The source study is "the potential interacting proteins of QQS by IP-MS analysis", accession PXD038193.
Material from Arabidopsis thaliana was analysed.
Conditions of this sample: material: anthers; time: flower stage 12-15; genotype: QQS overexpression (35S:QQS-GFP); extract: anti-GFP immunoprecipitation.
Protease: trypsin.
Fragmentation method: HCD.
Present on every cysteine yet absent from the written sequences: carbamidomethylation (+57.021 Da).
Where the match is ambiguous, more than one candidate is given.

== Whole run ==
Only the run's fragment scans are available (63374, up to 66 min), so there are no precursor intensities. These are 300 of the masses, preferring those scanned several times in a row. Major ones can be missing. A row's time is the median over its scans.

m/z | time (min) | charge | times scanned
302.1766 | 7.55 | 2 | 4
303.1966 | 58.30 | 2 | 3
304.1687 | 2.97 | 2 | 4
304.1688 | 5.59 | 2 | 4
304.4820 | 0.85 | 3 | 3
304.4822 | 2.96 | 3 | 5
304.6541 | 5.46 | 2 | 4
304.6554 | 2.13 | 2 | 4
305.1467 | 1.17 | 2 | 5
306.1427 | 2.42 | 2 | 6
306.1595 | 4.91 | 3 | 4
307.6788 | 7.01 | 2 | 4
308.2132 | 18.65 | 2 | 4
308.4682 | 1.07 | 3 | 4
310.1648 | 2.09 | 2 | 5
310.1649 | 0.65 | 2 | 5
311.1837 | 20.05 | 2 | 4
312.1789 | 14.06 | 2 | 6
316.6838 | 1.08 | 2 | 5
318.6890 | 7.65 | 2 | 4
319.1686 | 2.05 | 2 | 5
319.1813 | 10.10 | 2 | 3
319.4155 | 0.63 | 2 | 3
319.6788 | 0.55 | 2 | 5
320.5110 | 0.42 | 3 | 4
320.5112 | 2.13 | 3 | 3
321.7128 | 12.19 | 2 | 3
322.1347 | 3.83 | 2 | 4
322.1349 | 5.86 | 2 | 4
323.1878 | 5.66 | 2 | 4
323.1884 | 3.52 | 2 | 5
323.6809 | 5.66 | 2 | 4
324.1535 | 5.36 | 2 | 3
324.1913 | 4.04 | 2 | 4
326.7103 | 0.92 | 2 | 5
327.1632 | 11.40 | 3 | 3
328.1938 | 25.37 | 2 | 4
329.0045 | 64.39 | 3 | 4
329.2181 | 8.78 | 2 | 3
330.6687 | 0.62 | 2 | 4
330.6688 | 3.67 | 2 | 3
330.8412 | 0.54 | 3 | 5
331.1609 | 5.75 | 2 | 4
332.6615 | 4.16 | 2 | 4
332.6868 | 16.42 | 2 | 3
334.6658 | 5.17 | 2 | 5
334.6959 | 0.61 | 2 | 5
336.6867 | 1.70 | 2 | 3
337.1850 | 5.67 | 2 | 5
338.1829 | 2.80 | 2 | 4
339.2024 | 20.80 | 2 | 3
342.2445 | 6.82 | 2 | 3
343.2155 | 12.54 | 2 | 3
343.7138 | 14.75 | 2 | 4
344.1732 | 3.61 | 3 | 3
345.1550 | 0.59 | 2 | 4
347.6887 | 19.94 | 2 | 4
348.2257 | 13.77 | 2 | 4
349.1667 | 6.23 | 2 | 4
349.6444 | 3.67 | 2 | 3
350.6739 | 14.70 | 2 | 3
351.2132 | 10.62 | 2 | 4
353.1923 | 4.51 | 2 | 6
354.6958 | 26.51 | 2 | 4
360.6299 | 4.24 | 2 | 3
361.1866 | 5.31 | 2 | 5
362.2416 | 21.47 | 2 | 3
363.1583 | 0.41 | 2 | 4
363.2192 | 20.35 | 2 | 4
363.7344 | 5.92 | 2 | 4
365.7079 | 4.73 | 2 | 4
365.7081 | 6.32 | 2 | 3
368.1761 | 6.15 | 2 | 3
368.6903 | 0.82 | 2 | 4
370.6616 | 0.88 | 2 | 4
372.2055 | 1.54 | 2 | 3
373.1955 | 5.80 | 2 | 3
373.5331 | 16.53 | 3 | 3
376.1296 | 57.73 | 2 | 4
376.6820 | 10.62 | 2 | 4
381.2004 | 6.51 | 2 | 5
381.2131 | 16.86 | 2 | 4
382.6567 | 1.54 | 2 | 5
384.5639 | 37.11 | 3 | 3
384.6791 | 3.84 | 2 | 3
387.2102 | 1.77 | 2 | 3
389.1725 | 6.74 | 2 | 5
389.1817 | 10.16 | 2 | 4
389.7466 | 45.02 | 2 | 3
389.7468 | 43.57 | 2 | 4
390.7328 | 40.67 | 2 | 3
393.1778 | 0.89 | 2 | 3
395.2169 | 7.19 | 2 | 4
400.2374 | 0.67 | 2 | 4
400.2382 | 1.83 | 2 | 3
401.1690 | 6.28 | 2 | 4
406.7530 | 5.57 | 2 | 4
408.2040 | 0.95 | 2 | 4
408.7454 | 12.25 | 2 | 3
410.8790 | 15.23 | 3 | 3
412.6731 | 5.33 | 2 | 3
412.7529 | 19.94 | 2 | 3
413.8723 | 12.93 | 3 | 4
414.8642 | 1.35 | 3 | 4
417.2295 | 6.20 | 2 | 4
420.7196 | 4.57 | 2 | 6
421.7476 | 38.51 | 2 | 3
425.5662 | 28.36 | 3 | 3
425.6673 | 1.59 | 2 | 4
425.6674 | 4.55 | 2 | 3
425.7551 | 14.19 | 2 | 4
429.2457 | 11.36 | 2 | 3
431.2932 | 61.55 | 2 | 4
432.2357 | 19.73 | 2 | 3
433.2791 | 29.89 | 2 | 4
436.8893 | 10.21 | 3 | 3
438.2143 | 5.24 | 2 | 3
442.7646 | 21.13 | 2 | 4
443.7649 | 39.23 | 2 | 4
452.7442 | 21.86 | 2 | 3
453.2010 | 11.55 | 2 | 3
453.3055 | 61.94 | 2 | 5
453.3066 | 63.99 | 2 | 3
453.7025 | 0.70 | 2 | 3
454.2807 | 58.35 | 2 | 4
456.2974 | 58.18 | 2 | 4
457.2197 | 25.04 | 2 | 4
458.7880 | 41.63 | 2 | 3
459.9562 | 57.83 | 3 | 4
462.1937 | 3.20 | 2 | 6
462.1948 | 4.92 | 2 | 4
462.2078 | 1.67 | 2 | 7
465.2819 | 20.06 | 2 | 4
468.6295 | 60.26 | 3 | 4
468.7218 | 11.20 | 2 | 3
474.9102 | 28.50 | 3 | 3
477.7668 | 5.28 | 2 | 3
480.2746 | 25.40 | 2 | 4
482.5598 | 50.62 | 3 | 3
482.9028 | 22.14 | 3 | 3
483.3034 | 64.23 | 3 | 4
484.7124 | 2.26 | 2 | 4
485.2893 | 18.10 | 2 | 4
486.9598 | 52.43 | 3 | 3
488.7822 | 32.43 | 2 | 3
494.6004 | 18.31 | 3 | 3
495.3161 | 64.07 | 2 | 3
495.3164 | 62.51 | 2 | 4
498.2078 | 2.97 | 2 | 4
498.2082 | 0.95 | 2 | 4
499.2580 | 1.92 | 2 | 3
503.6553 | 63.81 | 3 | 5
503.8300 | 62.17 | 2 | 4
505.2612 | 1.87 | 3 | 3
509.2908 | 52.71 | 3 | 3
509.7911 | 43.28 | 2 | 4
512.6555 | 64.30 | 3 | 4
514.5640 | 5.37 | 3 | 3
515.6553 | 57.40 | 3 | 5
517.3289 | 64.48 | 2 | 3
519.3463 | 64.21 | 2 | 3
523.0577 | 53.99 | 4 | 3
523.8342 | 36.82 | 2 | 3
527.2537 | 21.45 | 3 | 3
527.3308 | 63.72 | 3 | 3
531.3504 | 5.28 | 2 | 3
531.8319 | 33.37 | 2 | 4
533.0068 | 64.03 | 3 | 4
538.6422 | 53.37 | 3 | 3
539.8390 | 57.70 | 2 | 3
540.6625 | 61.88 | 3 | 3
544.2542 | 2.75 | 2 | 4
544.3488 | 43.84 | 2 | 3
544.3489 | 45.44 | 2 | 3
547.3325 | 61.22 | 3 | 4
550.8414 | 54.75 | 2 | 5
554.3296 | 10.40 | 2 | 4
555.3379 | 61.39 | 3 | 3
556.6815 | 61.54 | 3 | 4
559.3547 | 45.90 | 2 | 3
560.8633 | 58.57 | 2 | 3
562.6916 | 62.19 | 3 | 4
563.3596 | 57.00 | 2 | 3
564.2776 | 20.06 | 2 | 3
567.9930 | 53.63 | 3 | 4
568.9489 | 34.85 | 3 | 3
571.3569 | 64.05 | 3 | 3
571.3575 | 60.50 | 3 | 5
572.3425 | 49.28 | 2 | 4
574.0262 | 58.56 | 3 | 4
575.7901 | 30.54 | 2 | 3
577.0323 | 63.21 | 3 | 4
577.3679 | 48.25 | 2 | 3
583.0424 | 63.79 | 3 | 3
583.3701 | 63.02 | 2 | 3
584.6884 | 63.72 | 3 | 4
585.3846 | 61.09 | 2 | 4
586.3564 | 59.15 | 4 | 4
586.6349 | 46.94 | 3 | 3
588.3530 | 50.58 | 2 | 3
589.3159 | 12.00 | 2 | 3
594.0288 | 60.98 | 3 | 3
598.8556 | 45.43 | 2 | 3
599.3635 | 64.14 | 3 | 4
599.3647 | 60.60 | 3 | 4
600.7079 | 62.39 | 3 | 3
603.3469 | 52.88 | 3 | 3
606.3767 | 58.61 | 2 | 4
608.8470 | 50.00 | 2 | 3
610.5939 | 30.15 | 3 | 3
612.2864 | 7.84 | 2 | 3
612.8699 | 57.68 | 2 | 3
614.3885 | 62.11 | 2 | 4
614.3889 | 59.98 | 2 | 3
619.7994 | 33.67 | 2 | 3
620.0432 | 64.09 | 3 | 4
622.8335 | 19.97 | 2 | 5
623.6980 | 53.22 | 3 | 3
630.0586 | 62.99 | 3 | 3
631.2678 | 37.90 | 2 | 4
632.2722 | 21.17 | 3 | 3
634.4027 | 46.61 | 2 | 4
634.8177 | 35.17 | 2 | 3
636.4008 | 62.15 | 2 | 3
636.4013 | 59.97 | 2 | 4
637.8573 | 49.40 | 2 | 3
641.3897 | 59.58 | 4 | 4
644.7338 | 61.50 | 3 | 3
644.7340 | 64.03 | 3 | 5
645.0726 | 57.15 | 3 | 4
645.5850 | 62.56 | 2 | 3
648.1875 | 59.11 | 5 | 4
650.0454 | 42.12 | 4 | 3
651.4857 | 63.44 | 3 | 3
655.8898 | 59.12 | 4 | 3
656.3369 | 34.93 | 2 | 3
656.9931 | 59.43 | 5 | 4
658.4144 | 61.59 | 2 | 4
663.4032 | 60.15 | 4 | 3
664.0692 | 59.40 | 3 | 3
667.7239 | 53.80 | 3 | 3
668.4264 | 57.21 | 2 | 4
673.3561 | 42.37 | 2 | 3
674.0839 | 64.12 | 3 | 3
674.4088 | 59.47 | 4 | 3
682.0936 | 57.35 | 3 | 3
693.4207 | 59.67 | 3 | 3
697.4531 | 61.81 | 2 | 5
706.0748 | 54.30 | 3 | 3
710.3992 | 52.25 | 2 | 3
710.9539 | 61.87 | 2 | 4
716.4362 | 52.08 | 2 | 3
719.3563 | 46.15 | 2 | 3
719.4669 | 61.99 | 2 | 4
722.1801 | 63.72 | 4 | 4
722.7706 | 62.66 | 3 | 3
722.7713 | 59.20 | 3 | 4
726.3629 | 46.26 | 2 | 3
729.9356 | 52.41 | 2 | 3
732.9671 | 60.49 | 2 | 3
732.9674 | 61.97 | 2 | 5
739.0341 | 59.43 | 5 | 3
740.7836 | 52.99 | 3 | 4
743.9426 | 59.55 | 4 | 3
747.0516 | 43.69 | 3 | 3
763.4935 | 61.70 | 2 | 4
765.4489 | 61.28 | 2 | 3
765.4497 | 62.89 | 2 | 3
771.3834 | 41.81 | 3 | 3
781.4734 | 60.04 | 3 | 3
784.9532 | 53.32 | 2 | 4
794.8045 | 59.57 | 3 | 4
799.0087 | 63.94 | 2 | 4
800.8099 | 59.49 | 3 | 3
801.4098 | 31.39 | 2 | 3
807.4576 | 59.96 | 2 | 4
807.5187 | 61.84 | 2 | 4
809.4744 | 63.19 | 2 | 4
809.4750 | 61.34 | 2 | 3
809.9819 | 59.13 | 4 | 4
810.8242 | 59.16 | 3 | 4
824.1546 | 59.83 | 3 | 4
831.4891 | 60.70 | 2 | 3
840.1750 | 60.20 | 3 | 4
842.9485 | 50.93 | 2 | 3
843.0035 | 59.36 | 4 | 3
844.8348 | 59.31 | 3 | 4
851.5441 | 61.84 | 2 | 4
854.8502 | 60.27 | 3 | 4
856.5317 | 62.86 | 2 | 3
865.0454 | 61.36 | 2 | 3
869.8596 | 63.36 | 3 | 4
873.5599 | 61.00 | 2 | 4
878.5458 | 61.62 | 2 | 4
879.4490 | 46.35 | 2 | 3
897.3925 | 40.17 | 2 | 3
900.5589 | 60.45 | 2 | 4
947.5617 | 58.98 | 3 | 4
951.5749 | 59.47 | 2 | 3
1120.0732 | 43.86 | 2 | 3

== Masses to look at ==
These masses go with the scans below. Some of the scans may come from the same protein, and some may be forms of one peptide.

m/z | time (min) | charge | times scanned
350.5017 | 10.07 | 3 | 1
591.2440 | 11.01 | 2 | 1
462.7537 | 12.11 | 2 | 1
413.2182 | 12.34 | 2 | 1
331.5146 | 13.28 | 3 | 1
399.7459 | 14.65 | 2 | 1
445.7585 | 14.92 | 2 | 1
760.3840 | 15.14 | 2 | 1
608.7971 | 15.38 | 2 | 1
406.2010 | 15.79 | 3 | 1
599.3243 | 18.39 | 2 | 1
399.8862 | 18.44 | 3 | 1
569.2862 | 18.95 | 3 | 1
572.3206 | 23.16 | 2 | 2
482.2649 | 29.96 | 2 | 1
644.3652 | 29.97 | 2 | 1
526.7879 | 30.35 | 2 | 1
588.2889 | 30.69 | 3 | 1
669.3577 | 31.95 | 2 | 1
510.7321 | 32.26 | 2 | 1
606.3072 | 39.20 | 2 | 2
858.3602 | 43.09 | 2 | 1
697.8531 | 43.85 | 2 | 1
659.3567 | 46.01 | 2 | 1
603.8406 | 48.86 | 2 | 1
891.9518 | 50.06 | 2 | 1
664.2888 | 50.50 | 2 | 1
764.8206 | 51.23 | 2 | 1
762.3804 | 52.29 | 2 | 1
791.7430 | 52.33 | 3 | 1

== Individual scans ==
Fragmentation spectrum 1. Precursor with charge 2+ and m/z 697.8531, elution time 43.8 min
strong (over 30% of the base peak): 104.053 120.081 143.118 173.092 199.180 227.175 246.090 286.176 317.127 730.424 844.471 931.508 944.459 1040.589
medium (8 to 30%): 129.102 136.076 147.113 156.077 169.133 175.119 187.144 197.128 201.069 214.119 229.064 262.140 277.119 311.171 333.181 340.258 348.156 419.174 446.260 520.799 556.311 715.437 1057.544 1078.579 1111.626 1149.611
Proposed peptides:
  MNAFSEGLVLADK (confidence 99%)
Protein: Glyoxylate/succinic semialdehyde reductase 1 (GLYR1, Q9LSV0)
Interpreted peaks: imm(M) at 104.053; imm(F) at 120.081; y1-H2O at 129.102; y1 at 147.113; b2-NH3 at 229.064; b2 at 246.090; y2 at 262.140; b3 at 317.127; y3 at 333.181; y4 at 446.260; y7 at 715.437; y8 at 844.471; y9 at 931.508; y10 at 1078.579; y11 at 1149.611

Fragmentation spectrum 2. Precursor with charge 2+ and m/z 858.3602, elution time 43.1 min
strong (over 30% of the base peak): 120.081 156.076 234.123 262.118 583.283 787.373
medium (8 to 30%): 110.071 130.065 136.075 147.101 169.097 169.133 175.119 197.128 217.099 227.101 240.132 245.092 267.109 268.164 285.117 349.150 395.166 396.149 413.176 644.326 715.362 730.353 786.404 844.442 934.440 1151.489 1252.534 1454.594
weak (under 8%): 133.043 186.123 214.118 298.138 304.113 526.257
Proposed peptides:
  NFSDTGCFGFGIQEH (confidence 99%)
Protein: Large ribosomal subunit protein uL5z (RPL11A, P42795) (or a close relative)
Interpreted peaks: imm(H) at 110.071; imm(F) at 120.081; imm(C(cam)) at 133.043; y1 at 156.076; a2 at 234.123; b2-NH3 at 245.092; b2 at 262.118; y2-H2O at 267.109; y2 at 285.117; internal-SDT at 304.113; b3 at 349.150; y3-H2O at 395.166; y3-NH3 at 396.149; y3 at 413.176; y4 at 526.257; y5 at 583.283; y6 at 730.353; y7 at 787.373; y8 at 934.440; y10 at 1151.489; y11 at 1252.534; y13 at 1454.594

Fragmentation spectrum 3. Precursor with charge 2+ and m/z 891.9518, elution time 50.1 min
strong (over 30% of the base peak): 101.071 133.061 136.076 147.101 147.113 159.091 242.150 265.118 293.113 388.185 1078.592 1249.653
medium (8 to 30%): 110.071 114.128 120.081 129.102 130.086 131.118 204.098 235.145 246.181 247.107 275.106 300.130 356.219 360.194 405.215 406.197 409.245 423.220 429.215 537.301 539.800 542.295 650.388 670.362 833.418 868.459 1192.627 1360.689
Proposed peptides:
  EYLQGNPLW[Dioxidation]LQYVK (confidence 90%)
Protein: Small ribosomal subunit protein uS9c (RPS9, Q9XJ27)
Interpreted peaks: imm(Q) at 101.071; y1-H2O at 129.102; y1-NH3 at 130.086; imm(Y) at 136.076; y1 at 147.113; imm(W) at 159.091; internal-LQ at 242.150; y2 at 246.181; a2 at 265.118; b2-H2O at 275.106; b2 at 293.113; internal-QGN at 300.130; b3-H2O at 388.185; internal-YLQ at 405.215; b3 at 406.197; y3 at 409.245; internal-PLW[Dioxidation] at 429.215; y4 at 537.301; y8++ at 539.800; internal-PLW[Dioxidation]L at 542.295; y5 at 650.388; internal-PLW[Dioxidation]LQY at 833.418; y6 at 868.459; y8 at 1078.592; y9 at 1192.627; y10 at 1249.653; y11-NH3 at 1360.689

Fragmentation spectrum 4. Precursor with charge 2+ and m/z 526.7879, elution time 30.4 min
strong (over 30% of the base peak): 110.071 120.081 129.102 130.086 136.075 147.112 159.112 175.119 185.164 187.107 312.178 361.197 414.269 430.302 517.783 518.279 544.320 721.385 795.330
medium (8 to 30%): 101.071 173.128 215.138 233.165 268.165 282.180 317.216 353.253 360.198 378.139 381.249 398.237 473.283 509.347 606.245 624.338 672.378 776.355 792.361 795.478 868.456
Proposed peptides:
  QEHIDLGIK (confidence 98%)
Protein: Large ribosomal subunit protein uL5z (RPL11A, P42795) (or a close relative)
Interpreted peaks: a1 at 101.071; imm(H) at 110.071; y1-H2O at 129.102; y1-NH3 at 130.086; y1 at 147.112; y3 at 317.216; b3-NH3 at 378.139; y7++ at 398.237; y4 at 430.302; p-H2O++ at 517.783; p-NH3++ at 518.279; b5-NH3 at 606.245; b7-NH3 at 776.355; y7 at 795.478

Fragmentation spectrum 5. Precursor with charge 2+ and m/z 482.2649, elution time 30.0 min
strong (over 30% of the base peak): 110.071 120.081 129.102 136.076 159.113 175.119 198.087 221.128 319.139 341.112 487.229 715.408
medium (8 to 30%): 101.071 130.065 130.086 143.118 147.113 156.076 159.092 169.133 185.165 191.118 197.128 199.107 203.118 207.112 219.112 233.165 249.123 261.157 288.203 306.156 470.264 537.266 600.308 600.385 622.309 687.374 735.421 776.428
Proposed peptides:
  TFDQLALR (confidence 95%)
Protein: Large ribosomal subunit protein eL18x (RPL18C, Q940B0) (or a close relative)
Interpreted peaks: imm(Q) at 101.071; imm(F) at 120.081; y1 at 175.119; a2 at 221.128; b2 at 249.123; y2 at 288.203; y5 at 600.385; y6 at 715.408

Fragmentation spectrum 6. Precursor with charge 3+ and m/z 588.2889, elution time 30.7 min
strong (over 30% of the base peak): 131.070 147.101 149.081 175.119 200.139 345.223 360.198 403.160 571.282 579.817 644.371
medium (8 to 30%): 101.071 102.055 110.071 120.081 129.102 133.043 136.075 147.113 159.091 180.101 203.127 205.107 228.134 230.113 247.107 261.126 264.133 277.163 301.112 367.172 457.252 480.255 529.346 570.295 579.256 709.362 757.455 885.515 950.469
Proposed peptides:
  AASHITLECALQTHPN (confidence 75%)
Protein: Pyrophosphate--fructose 6-phosphate 1-phosphotransferase subunit beta 1 (PFP-BETA1, Q8W4M5) (or a close relative), if the peptide is right
Interpreted peaks: imm(Q) at 101.071; imm(E) at 102.055; imm(H) at 110.071; imm(C(cam)) at 133.043; b3 at 230.113; b4 at 367.172; b5 at 480.255; y5-NH3 at 579.256; y6 at 709.362

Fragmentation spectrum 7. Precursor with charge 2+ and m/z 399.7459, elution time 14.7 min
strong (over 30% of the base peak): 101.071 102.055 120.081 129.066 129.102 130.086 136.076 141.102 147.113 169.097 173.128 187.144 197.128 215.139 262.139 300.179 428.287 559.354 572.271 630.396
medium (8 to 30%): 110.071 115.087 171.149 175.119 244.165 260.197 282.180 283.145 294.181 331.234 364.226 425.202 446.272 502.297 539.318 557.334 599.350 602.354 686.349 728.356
Proposed peptides:
  APALAVTR (confidence 99%)
Protein: Pyrophosphate--fructose 6-phosphate 1-phosphotransferase subunit beta 1 (PFP-BETA1, Q8W4M5)
Interpreted peaks: a2 at 141.102; b2 at 169.097; y1 at 175.119; y7++ at 364.226; y4 at 446.272; y5 at 559.354; y6 at 630.396

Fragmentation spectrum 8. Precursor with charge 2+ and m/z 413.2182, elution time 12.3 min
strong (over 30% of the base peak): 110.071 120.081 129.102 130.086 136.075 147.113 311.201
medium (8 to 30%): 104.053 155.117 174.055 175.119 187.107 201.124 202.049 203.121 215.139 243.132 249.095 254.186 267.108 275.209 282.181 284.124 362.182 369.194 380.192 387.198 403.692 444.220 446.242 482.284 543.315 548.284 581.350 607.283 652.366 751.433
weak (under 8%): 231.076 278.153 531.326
Proposed peptides:
  HEIPAMK (confidence 95%)
Protein: Large ribosomal subunit protein eL18x (RPL18C, Q940B0) (or a close relative)
Interpreted peaks: imm(M) at 104.053; imm(H) at 110.071; y1-H2O at 129.102; y1-NH3 at 130.086; y1 at 147.113; b2-H2O at 249.095; b2 at 267.108; y2 at 278.153; internal-IPA at 282.181; b3-H2O at 362.182; b3 at 380.192; y4 at 446.242; b5 at 548.284

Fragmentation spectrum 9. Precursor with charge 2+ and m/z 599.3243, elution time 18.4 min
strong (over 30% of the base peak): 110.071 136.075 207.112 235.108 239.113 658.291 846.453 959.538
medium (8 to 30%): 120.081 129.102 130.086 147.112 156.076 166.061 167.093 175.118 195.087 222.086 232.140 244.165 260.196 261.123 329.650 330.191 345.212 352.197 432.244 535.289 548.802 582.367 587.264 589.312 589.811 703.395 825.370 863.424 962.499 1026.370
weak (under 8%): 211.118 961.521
Proposed peptides:
  THISEEQILK (confidence 90%)
Protein: At1g75300 (At1g75300, Q9FRM1)
Interpreted peaks: imm(H) at 110.071; y1-H2O at 129.102; y1-NH3 at 130.086; y1 at 147.112; a2 at 211.118; b2 at 239.113; y2 at 260.196; b3 at 352.197; y9++ at 548.802; b7 at 825.370; y7 at 846.453; y8 at 959.538

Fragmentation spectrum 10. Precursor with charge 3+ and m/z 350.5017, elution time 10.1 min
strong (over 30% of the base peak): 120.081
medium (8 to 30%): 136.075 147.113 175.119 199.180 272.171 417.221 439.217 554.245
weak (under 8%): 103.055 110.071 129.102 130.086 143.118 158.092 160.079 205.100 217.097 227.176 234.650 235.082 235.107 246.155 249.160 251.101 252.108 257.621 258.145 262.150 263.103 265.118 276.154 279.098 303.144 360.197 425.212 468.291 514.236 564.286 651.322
Proposed peptides:
  FNHSFGNAR (confidence 95%)
Protein: Small ribosomal subunit protein bTHXc (RPS31, O80439)
Interpreted peaks: imm(H) at 110.071; imm(F) at 120.081; y1-NH3 at 158.092; y1 at 175.119; internal-SF-H2O at 217.097; internal-SF at 235.107; y2 at 246.155; internal-NH at 252.108; y3 at 360.197; y4 at 417.221; y5 at 564.286; y6 at 651.322

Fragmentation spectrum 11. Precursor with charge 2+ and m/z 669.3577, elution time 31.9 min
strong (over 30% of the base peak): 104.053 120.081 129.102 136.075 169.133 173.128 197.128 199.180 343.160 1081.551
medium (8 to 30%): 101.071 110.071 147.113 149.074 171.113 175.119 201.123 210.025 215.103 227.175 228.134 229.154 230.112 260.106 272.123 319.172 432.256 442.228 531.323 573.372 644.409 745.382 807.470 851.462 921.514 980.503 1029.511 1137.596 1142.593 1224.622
Proposed peptides:
  ISSENYLVISGR (confidence 99%)
Protein: CCHC-type domain-containing protein (C24_LOCUS25068, A0A5S9YCR3)
Interpreted peaks: imm(Y) at 136.075; a2 at 173.128; y1 at 175.119; b2 at 201.123; y3 at 319.172; y4 at 432.256; y5 at 531.323; y6 at 644.409; y7 at 807.470; y8 at 921.514; y10 at 1137.596; y11 at 1224.622

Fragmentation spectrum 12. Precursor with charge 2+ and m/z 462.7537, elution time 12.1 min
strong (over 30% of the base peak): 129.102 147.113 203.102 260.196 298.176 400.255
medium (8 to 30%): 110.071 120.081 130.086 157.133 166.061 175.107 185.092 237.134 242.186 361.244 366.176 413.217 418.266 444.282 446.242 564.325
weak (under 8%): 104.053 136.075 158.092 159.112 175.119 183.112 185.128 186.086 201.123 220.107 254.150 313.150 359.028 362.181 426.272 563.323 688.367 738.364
Against scan 8, this peptide measures about 99.07 Da heavier. Shared peaks include scan 8's y1 and y4. Moved by the same mass: scan 8's b2 to 366.176 (b3 here).
Proposed peptides:
  VHEIPAMK (confidence 99%)
Protein: Large ribosomal subunit protein eL18x (RPL18C, Q940B0) (or a close relative)
Interpreted peaks: imm(M) at 104.053; imm(H) at 110.071; y1-H2O at 129.102; y1-NH3 at 130.086; y1 at 147.113; b2 at 237.134; b3 at 366.176; y7++ at 413.217; y4 at 446.242; y6 at 688.367

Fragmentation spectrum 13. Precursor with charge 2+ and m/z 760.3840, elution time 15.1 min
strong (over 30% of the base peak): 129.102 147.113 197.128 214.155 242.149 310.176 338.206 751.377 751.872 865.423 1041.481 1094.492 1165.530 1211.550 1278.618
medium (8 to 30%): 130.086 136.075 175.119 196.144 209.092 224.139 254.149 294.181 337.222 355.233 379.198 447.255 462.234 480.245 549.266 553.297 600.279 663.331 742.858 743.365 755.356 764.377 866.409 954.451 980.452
Proposed peptides:
  QILANDTTSESGGVK (confidence 99%)
Protein: CCHC-type domain-containing protein (C24_LOCUS25068, A0A5S9YCR3)
Interpreted peaks: y1-H2O at 129.102; y1-NH3 at 130.086; y1 at 147.113; a2 at 214.155; b2-H2O at 224.139; b2 at 242.149; b3-H2O at 337.222; b3-NH3 at 338.206; b3 at 355.233; y5 at 447.255; y7 at 663.331; p-H2O++ at 751.377; p-NH3++ at 751.872; y8 at 764.377; y9 at 865.423; y10 at 980.452; y11 at 1094.492; y12 at 1165.530; y13 at 1278.618

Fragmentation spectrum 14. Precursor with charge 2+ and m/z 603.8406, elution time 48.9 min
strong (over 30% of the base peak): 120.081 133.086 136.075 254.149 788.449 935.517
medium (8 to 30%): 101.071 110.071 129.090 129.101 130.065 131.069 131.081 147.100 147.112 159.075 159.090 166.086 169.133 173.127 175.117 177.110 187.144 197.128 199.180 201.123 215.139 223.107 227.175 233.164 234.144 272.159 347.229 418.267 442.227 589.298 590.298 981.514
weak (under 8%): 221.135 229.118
Proposed peptides:
  ASLFGEALAISK (confidence 99%)
Protein: CDK5RAP1-like protein (At4g36390, Q8H0V1)
Interpreted peaks: imm(F) at 120.081; y1-H2O at 129.101; a2 at 131.081; y1 at 147.112; b2 at 159.075; internal-SL-CO at 173.127; internal-SL at 201.123; y2 at 234.144; b3-H2O at 254.149; b3 at 272.159; y3 at 347.229; y4 at 418.267; y8 at 788.449; y9 at 935.517

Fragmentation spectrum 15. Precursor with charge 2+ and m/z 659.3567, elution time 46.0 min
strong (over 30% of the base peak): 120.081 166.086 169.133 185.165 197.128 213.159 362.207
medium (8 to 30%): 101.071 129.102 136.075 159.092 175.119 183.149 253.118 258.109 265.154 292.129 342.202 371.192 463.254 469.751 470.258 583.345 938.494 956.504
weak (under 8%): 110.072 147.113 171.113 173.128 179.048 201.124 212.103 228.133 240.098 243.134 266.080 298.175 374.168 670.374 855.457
Proposed peptides:
  VLEQLSGQTPVF (confidence 99%)
Protein: Large ribosomal subunit protein uL5z (RPL11A, P42795) (or a close relative)
Interpreted peaks: imm(Q) at 101.071; imm(F) at 120.081; y1 at 166.086; internal-PV-CO at 169.133; internal-LS-CO at 173.128; a2 at 185.165; internal-PV at 197.128; internal-LS at 201.124; b2 at 213.159; internal-EQ-H2O at 240.098; internal-LE at 243.134; internal-EQ at 258.109; y2 at 265.154; internal-TPV at 298.175; b3 at 342.202; y3 at 362.207; internal-LEQ at 371.192; internal-SGQT at 374.168; y4 at 463.254; b4 at 470.258; b5 at 583.345; b6 at 670.374; b8 at 855.457; b9-H2O at 938.494; b9 at 956.504

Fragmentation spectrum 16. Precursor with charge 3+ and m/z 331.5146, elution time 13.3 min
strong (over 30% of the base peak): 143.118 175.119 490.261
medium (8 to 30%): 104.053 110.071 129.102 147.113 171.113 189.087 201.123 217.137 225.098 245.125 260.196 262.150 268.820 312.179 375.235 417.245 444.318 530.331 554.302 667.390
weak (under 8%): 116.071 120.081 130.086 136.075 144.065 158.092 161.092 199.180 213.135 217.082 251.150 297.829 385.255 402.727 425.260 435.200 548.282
Proposed peptides:
  TSHLELHR (confidence 99%)
Protein: Small ribosomal subunit protein uS15c (rps15, P56805)
Interpreted peaks: imm(H) at 110.071; y1-NH3 at 158.092; a2 at 161.092; y1 at 175.119; b2 at 189.087; y3++ at 213.135; y6+++ at 268.820; y7+++ at 297.829; y2 at 312.179; y6++ at 402.727; y3 at 425.260; y4 at 554.302; y5 at 667.390

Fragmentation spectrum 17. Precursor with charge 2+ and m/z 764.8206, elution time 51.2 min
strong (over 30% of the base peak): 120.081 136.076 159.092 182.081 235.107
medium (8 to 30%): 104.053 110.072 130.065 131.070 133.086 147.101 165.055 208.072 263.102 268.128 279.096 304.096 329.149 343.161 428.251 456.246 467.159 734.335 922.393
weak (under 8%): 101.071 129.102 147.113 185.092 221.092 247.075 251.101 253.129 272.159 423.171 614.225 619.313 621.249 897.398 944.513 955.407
Proposed peptides:
  YDPSTGIYGMDFY (confidence 99%)
Protein: Large ribosomal subunit protein uL5z (RPL11A, P42795) (or a close relative)
Interpreted peaks: imm(M) at 104.053; imm(F) at 120.081; imm(Y) at 136.076; y1 at 182.081; internal-PS at 185.092; internal-YG at 221.092; internal-DF-CO at 235.107; internal-MD at 247.075; a2 at 251.101; internal-DF at 263.102; internal-TGI at 272.159; b2 at 279.096; internal-GMD at 304.096; y2 at 329.149; internal-PSTG at 343.161; internal-PSTGI at 456.246; internal-YGMD at 467.159; y5-H2O at 614.225; b6 at 621.249; b7 at 734.335; b8 at 897.398

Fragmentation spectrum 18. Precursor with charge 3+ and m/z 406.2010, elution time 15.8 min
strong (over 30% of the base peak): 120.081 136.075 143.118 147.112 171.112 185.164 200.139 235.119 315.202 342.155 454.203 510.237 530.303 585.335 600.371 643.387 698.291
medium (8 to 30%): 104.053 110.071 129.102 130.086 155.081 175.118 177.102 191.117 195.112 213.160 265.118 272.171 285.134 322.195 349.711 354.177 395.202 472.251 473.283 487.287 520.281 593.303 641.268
Proposed peptides:
  HFGPAPGVPHSN (confidence 70%)
Protein: Large ribosomal subunit protein eL18x (RPL18C, Q940B0), if the peptide is right
Interpreted peaks: imm(H) at 110.071; imm(F) at 120.081; b2 at 285.134; b3 at 342.155; y7++ at 354.177; y4 at 454.203

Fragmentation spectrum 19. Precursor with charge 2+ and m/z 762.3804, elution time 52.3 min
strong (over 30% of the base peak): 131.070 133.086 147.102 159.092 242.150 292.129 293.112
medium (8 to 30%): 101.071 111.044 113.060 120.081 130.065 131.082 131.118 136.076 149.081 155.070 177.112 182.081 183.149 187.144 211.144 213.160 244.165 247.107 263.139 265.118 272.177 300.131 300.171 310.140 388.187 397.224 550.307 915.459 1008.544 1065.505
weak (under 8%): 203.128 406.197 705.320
Proposed peptides:
  EYLQGNPLWLQY (confidence 99%)
Protein: Small ribosomal subunit protein uS9c (RPS9, Q9XJ27)
Interpreted peaks: imm(Q) at 101.071; imm(Y) at 136.076; imm(W) at 159.092; y1 at 182.081; a2 at 265.118; y2-H2O at 292.129; b2 at 293.112; internal-QGN at 300.131; y2 at 310.140; b3-H2O at 388.187; internal-PLW at 397.224; b3 at 406.197; b6 at 705.320; b8 at 915.459

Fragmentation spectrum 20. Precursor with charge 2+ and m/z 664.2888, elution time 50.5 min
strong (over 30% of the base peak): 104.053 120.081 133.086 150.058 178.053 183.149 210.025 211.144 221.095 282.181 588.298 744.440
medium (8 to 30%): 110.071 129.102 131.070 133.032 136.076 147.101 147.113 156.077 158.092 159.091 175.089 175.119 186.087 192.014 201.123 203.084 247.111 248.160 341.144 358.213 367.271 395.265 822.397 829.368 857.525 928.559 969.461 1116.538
Proposed peptides:
  NATNVEEAFMAM (confidence 75%)
Protein: Ras-related protein RABD2c (RABD2C, Q9SEH3) (or a close relative), if the peptide is right
Interpreted peaks: imm(M) at 104.053; imm(F) at 120.081; y1 at 150.058; a2 at 158.092; b2 at 186.087; y2-H2O at 203.084; y2 at 221.095; b8 at 829.368

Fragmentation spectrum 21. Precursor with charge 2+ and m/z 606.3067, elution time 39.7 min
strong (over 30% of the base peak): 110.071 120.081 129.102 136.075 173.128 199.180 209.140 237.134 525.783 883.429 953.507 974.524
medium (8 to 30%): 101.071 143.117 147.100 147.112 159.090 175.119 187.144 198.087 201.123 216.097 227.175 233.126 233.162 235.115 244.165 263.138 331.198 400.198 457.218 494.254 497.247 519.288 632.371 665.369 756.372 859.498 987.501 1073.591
Proposed peptides:
  GASLGELSPHPF (confidence 90%)
Protein: Myosin-6 (XI-2, Q9LKB9) (or a close relative)
Interpreted peaks: a2 at 101.071; imm(H) at 110.071; imm(F) at 120.081; b3-H2O at 198.087; b3 at 216.097; y2 at 263.138; y3 at 400.198; y4 at 497.247; y8 at 883.429

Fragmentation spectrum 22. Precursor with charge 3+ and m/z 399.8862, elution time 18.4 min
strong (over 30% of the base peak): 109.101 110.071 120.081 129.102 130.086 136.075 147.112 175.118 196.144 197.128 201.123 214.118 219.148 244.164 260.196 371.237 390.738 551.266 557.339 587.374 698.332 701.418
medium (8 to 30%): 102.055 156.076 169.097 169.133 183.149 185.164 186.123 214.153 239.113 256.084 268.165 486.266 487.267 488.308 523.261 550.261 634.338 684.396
Same neutral mass as scan 9, at another charge and at about the same time. Shared peaks include scan 9's b2, y1 and y2.
Proposed peptides:
  THISEEQILK (confidence 90%)
Protein: At1g75300 (At1g75300, Q9FRM1)
Interpreted peaks: imm(E) at 102.055; imm(H) at 110.071; y1-H2O at 129.102; y1-NH3 at 130.086; y1 at 147.112; b2 at 239.113; y2 at 260.196; b5-H2O at 550.261

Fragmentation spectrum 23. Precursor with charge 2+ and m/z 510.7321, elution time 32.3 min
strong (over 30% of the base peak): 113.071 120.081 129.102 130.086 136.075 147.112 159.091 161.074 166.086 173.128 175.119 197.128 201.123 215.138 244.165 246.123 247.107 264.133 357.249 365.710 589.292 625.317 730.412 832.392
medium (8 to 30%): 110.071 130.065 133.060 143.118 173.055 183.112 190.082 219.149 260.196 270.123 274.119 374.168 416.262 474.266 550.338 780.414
Proposed peptides:
  GMGWDDLAR (confidence 90%)
Protein: CCHC-type domain-containing protein (C24_LOCUS25068, A0A5S9YCR3)
Interpreted peaks: imm(W) at 159.091; a2 at 161.074; y1 at 175.119; y4 at 474.266; y5 at 589.292; y7 at 832.392

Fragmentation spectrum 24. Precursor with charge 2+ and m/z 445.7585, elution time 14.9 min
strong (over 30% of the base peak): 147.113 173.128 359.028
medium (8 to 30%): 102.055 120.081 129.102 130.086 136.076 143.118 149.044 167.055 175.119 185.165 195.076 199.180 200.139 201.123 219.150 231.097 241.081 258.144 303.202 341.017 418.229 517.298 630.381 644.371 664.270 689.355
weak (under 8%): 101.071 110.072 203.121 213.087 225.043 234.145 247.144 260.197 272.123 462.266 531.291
Proposed peptides:
  VFLQAQGK (confidence 90%)
Protein: Sorting nexin 2B (SNX2B, B9DFS6)
Interpreted peaks: imm(Q) at 101.071; imm(F) at 120.081; y1-H2O at 129.102; y1-NH3 at 130.086; y1 at 147.113; a2 at 219.150; b2 at 247.144; y5 at 531.291; y6 at 644.371

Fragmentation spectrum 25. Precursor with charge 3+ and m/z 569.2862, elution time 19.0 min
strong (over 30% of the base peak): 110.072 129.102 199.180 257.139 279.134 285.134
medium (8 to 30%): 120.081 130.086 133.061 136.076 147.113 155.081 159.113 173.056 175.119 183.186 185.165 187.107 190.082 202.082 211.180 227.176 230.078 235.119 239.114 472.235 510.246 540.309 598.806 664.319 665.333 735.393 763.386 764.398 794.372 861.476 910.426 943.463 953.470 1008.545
Proposed peptides:
  HFGPAPGVPHSNTKPY (confidence 85%)
Protein: Large ribosomal subunit protein eL18x (RPL18C, Q940B0)
Interpreted peaks: imm(H) at 110.072; imm(F) at 120.081; imm(Y) at 136.076; internal-GP at 155.081; internal-SN at 202.082; internal-PH at 235.119; a2 at 257.139; y2 at 279.134; b2 at 285.134; y8++ at 472.235; b5 at 510.246; y11++ at 598.806; b7 at 664.319; internal-PHSNTK at 665.333; a8 at 735.393; b8 at 763.386; y8 at 943.463

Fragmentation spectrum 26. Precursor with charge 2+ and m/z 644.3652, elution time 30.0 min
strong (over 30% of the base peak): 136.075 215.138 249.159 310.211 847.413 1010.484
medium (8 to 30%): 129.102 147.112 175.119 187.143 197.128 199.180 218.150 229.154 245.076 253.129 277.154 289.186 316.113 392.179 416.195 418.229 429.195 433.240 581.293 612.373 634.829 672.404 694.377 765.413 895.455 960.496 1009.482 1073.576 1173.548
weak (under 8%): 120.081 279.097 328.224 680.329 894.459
Proposed peptides:
  ITIIGEEVSAQK (confidence 90%)
Protein: Pyrophosphate--fructose 6-phosphate 1-phosphotransferase subunit beta 1 (PFP-BETA1, Q8W4M5)
Interpreted peaks: y1-H2O at 129.102; y1 at 147.112; a2 at 187.143; b2-H2O at 197.128; b2 at 215.138; b3-H2O at 310.211; internal-GEE at 316.113; b3 at 328.224; internal-IGEE at 429.195; y4 at 433.240; y8 at 847.413; y9 at 960.496; y10 at 1073.576

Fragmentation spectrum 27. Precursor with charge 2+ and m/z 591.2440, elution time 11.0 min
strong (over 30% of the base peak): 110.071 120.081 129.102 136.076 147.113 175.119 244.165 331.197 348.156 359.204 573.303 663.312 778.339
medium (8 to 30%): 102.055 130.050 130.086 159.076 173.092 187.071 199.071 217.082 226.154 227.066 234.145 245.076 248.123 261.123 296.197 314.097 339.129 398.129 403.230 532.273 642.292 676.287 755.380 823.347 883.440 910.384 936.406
Proposed peptides: not identified

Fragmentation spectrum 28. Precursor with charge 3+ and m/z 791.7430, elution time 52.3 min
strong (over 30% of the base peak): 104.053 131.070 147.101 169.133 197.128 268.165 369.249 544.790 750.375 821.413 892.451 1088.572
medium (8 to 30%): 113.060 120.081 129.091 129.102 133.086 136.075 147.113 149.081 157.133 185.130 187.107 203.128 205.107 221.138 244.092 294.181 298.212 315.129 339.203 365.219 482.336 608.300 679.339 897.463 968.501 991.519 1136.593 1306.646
Proposed peptides:
  LALALGDENAVSMPVAAAANEAFK (confidence 99%)
Protein: Glyoxylate/succinic semialdehyde reductase 1 (GLYR1, Q9LSV0)
Interpreted peaks: imm(M) at 104.053; imm(F) at 120.081; y1-H2O at 129.102; y1 at 147.113; a2 at 157.133; internal-PV-CO at 169.133; b2 at 185.130; internal-VS at 187.107; internal-PV at 197.128; internal-EN at 244.092; internal-PVA at 268.165; y2 at 294.181; b3 at 298.212; internal-ENA at 315.129; internal-PVAA at 339.203; y3 at 365.219; b4 at 369.249; b5 at 482.336; y11++ at 544.790; y5 at 608.300; y6 at 679.339; y7 at 750.375; y8 at 821.413; y9 at 892.451; b9 at 897.463; b10 at 968.501; y10 at 991.519; y11 at 1088.572; b12-H2O at 1136.593; y13 at 1306.646

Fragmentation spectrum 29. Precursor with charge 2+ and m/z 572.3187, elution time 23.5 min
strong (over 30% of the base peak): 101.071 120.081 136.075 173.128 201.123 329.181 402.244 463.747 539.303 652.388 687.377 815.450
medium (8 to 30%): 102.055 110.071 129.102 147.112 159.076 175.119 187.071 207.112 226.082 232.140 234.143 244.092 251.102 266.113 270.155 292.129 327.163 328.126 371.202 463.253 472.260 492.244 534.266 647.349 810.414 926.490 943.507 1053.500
Proposed peptides:
  SLQYIHGIGR (confidence 99%)
Protein: Small ribosomal subunit protein uS13c (RPS13, P42732)
Interpreted peaks: imm(Q) at 101.071; imm(H) at 110.071; imm(Y) at 136.075; a2 at 173.128; y1 at 175.119; b2 at 201.123; y2 at 232.140; y5++ at 270.155; internal-QY at 292.129; b3 at 329.181; y4 at 402.244; y8-NH3++ at 463.747; y8++ at 472.260; b4 at 492.244; y5 at 539.303; y6 at 652.388; y7 at 815.450; y8-NH3 at 926.490; y8 at 943.507

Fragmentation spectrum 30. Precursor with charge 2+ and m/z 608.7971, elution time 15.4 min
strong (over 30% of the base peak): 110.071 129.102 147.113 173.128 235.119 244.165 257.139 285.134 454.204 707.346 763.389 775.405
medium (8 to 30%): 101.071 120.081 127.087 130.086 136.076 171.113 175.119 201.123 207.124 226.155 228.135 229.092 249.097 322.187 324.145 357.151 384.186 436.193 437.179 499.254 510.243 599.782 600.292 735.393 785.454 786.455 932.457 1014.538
Relative to scan 25, the neutral mass is about 489.26 Da lighter. Shared peaks include scan 25's b2, b5 and b8. Shifted by that mass: that scan's y8 to 454.204 (y4 here).
Proposed peptides:
  HFGPAPGVPHSN (confidence 85%)
Protein: Large ribosomal subunit protein eL18x (RPL18C, Q940B0)
Interpreted peaks: imm(H) at 110.071; imm(F) at 120.081; internal-PH-CO at 207.124; internal-PH at 235.119; a2 at 257.139; b2 at 285.134; b3-H2O at 324.145; y3 at 357.151; y4-H2O at 436.193; y4-NH3 at 437.179; y4 at 454.204; b10++ at 499.254; b5 at 510.243; y7 at 707.346; a8 at 735.393; b8 at 763.389; y10 at 932.457

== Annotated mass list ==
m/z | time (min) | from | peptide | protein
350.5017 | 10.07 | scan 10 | FNHSFGNAR | RPS31
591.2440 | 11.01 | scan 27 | unknown | -
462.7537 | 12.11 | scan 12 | VHEIPAMK | RPL18C (or a close relative)
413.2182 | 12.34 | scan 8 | HEIPAMK | RPL18C (or a close relative)
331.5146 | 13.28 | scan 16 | TSHLELHR | rps15
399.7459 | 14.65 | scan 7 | APALAVTR | PFP-BETA1
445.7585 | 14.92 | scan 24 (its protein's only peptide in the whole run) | VFLQAQGK | SNX2B (rests on one peptide)
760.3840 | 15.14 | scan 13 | QILANDTTSESGGVK | CCHC-type domain-containing protein (A0A5S9YCR3)
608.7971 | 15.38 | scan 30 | HFGPAPGVPHSN | RPL18C
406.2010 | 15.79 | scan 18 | HFGPAPGVPHSN (uncertain) | RPL18C, if the peptide is right
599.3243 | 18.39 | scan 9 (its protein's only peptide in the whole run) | THISEEQILK | At1g75300 (Q9FRM1) (rests on one peptide)
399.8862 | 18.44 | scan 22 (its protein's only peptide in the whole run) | THISEEQILK | At1g75300 (Q9FRM1) (rests on one peptide)
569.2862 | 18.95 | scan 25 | HFGPAPGVPHSNTKPY | RPL18C
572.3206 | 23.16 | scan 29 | SLQYIHGIGR | RPS13
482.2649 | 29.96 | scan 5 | TFDQLALR | RPL18C (or a close relative)
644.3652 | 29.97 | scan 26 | ITIIGEEVSAQK | PFP-BETA1
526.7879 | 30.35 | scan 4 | QEHIDLGIK | RPL11A (or a close relative)
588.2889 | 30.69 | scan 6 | AASHITLECALQTHPN (uncertain) | PFP-BETA1 (or a close relative), if the peptide is right
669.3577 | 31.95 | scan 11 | ISSENYLVISGR | CCHC-type domain-containing protein (A0A5S9YCR3)
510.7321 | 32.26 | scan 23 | GMGWDDLAR | CCHC-type domain-containing protein (A0A5S9YCR3)
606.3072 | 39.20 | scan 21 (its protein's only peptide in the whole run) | GASLGELSPHPF | XI-2 (or a close relative) (rests on one peptide)
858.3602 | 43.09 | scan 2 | NFSDTGCFGFGIQEH | RPL11A (or a close relative)
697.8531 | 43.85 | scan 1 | MNAFSEGLVLADK | GLYR1
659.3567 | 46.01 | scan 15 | VLEQLSGQTPVF | RPL11A (or a close relative)
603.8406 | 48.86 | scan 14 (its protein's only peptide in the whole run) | ASLFGEALAISK | At4g36390 (rests on one peptide)
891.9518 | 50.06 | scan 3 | EYLQGNPLW[Dioxidation]LQYVK | RPS9
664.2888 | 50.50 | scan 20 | NATNVEEAFMAM (uncertain) | RABD2C (or a close relative), if the peptide is right
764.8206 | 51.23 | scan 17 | YDPSTGIYGMDFY | RPL11A (or a close relative)
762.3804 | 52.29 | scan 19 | EYLQGNPLWLQY | RPS9
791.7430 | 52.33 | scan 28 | LALALGDENAVSMPVAAAANEAFK | GLYR1

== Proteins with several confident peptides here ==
- Scans 1 and 28: 2 peptides of Glyoxylate/succinic semialdehyde reductase 1 (GLYR1, Q9LSV0). These scans cover residues 181-193 and 242-265 of its 289 residues.
- Scans 2, 4, 15 and 17: 4 peptides of Large ribosomal subunit protein uL5z (RPL11A, P42795). These scans cover residues 38-49 and 97-130 of its 182 residues. Each could also come from a close relative.
- Scans 3 and 19: 2 peptides of Small ribosomal subunit protein uS9c (RPS9, Q9XJ27). These scans cover residues 114-127 of its 208 residues.
- Scans 5, 8, 12, 25 and 30: 5 peptides of Large ribosomal subunit protein eL18x (RPL18C, Q940B0). These scans cover residues 91-98, 121-128 and 150-165 of its 187 residues. 3 of the peptides could also come from a close relative. Scan 18 may belong here too.
- Scans 7 and 26: 2 peptides of Pyrophosphate--fructose 6-phosphate 1-phosphotransferase subunit beta 1 (PFP-BETA1, Q8W4M5). These scans cover residues 2-9 and 293-304 of its 566 residues. Scan 6 may belong here too.
- Scans 11, 13 and 23: 3 peptides of CCHC-type domain-containing protein (C24_LOCUS25068, A0A5S9YCR3). These scans cover residues 293-307, 412-420 and 542-553 of its 1080 residues.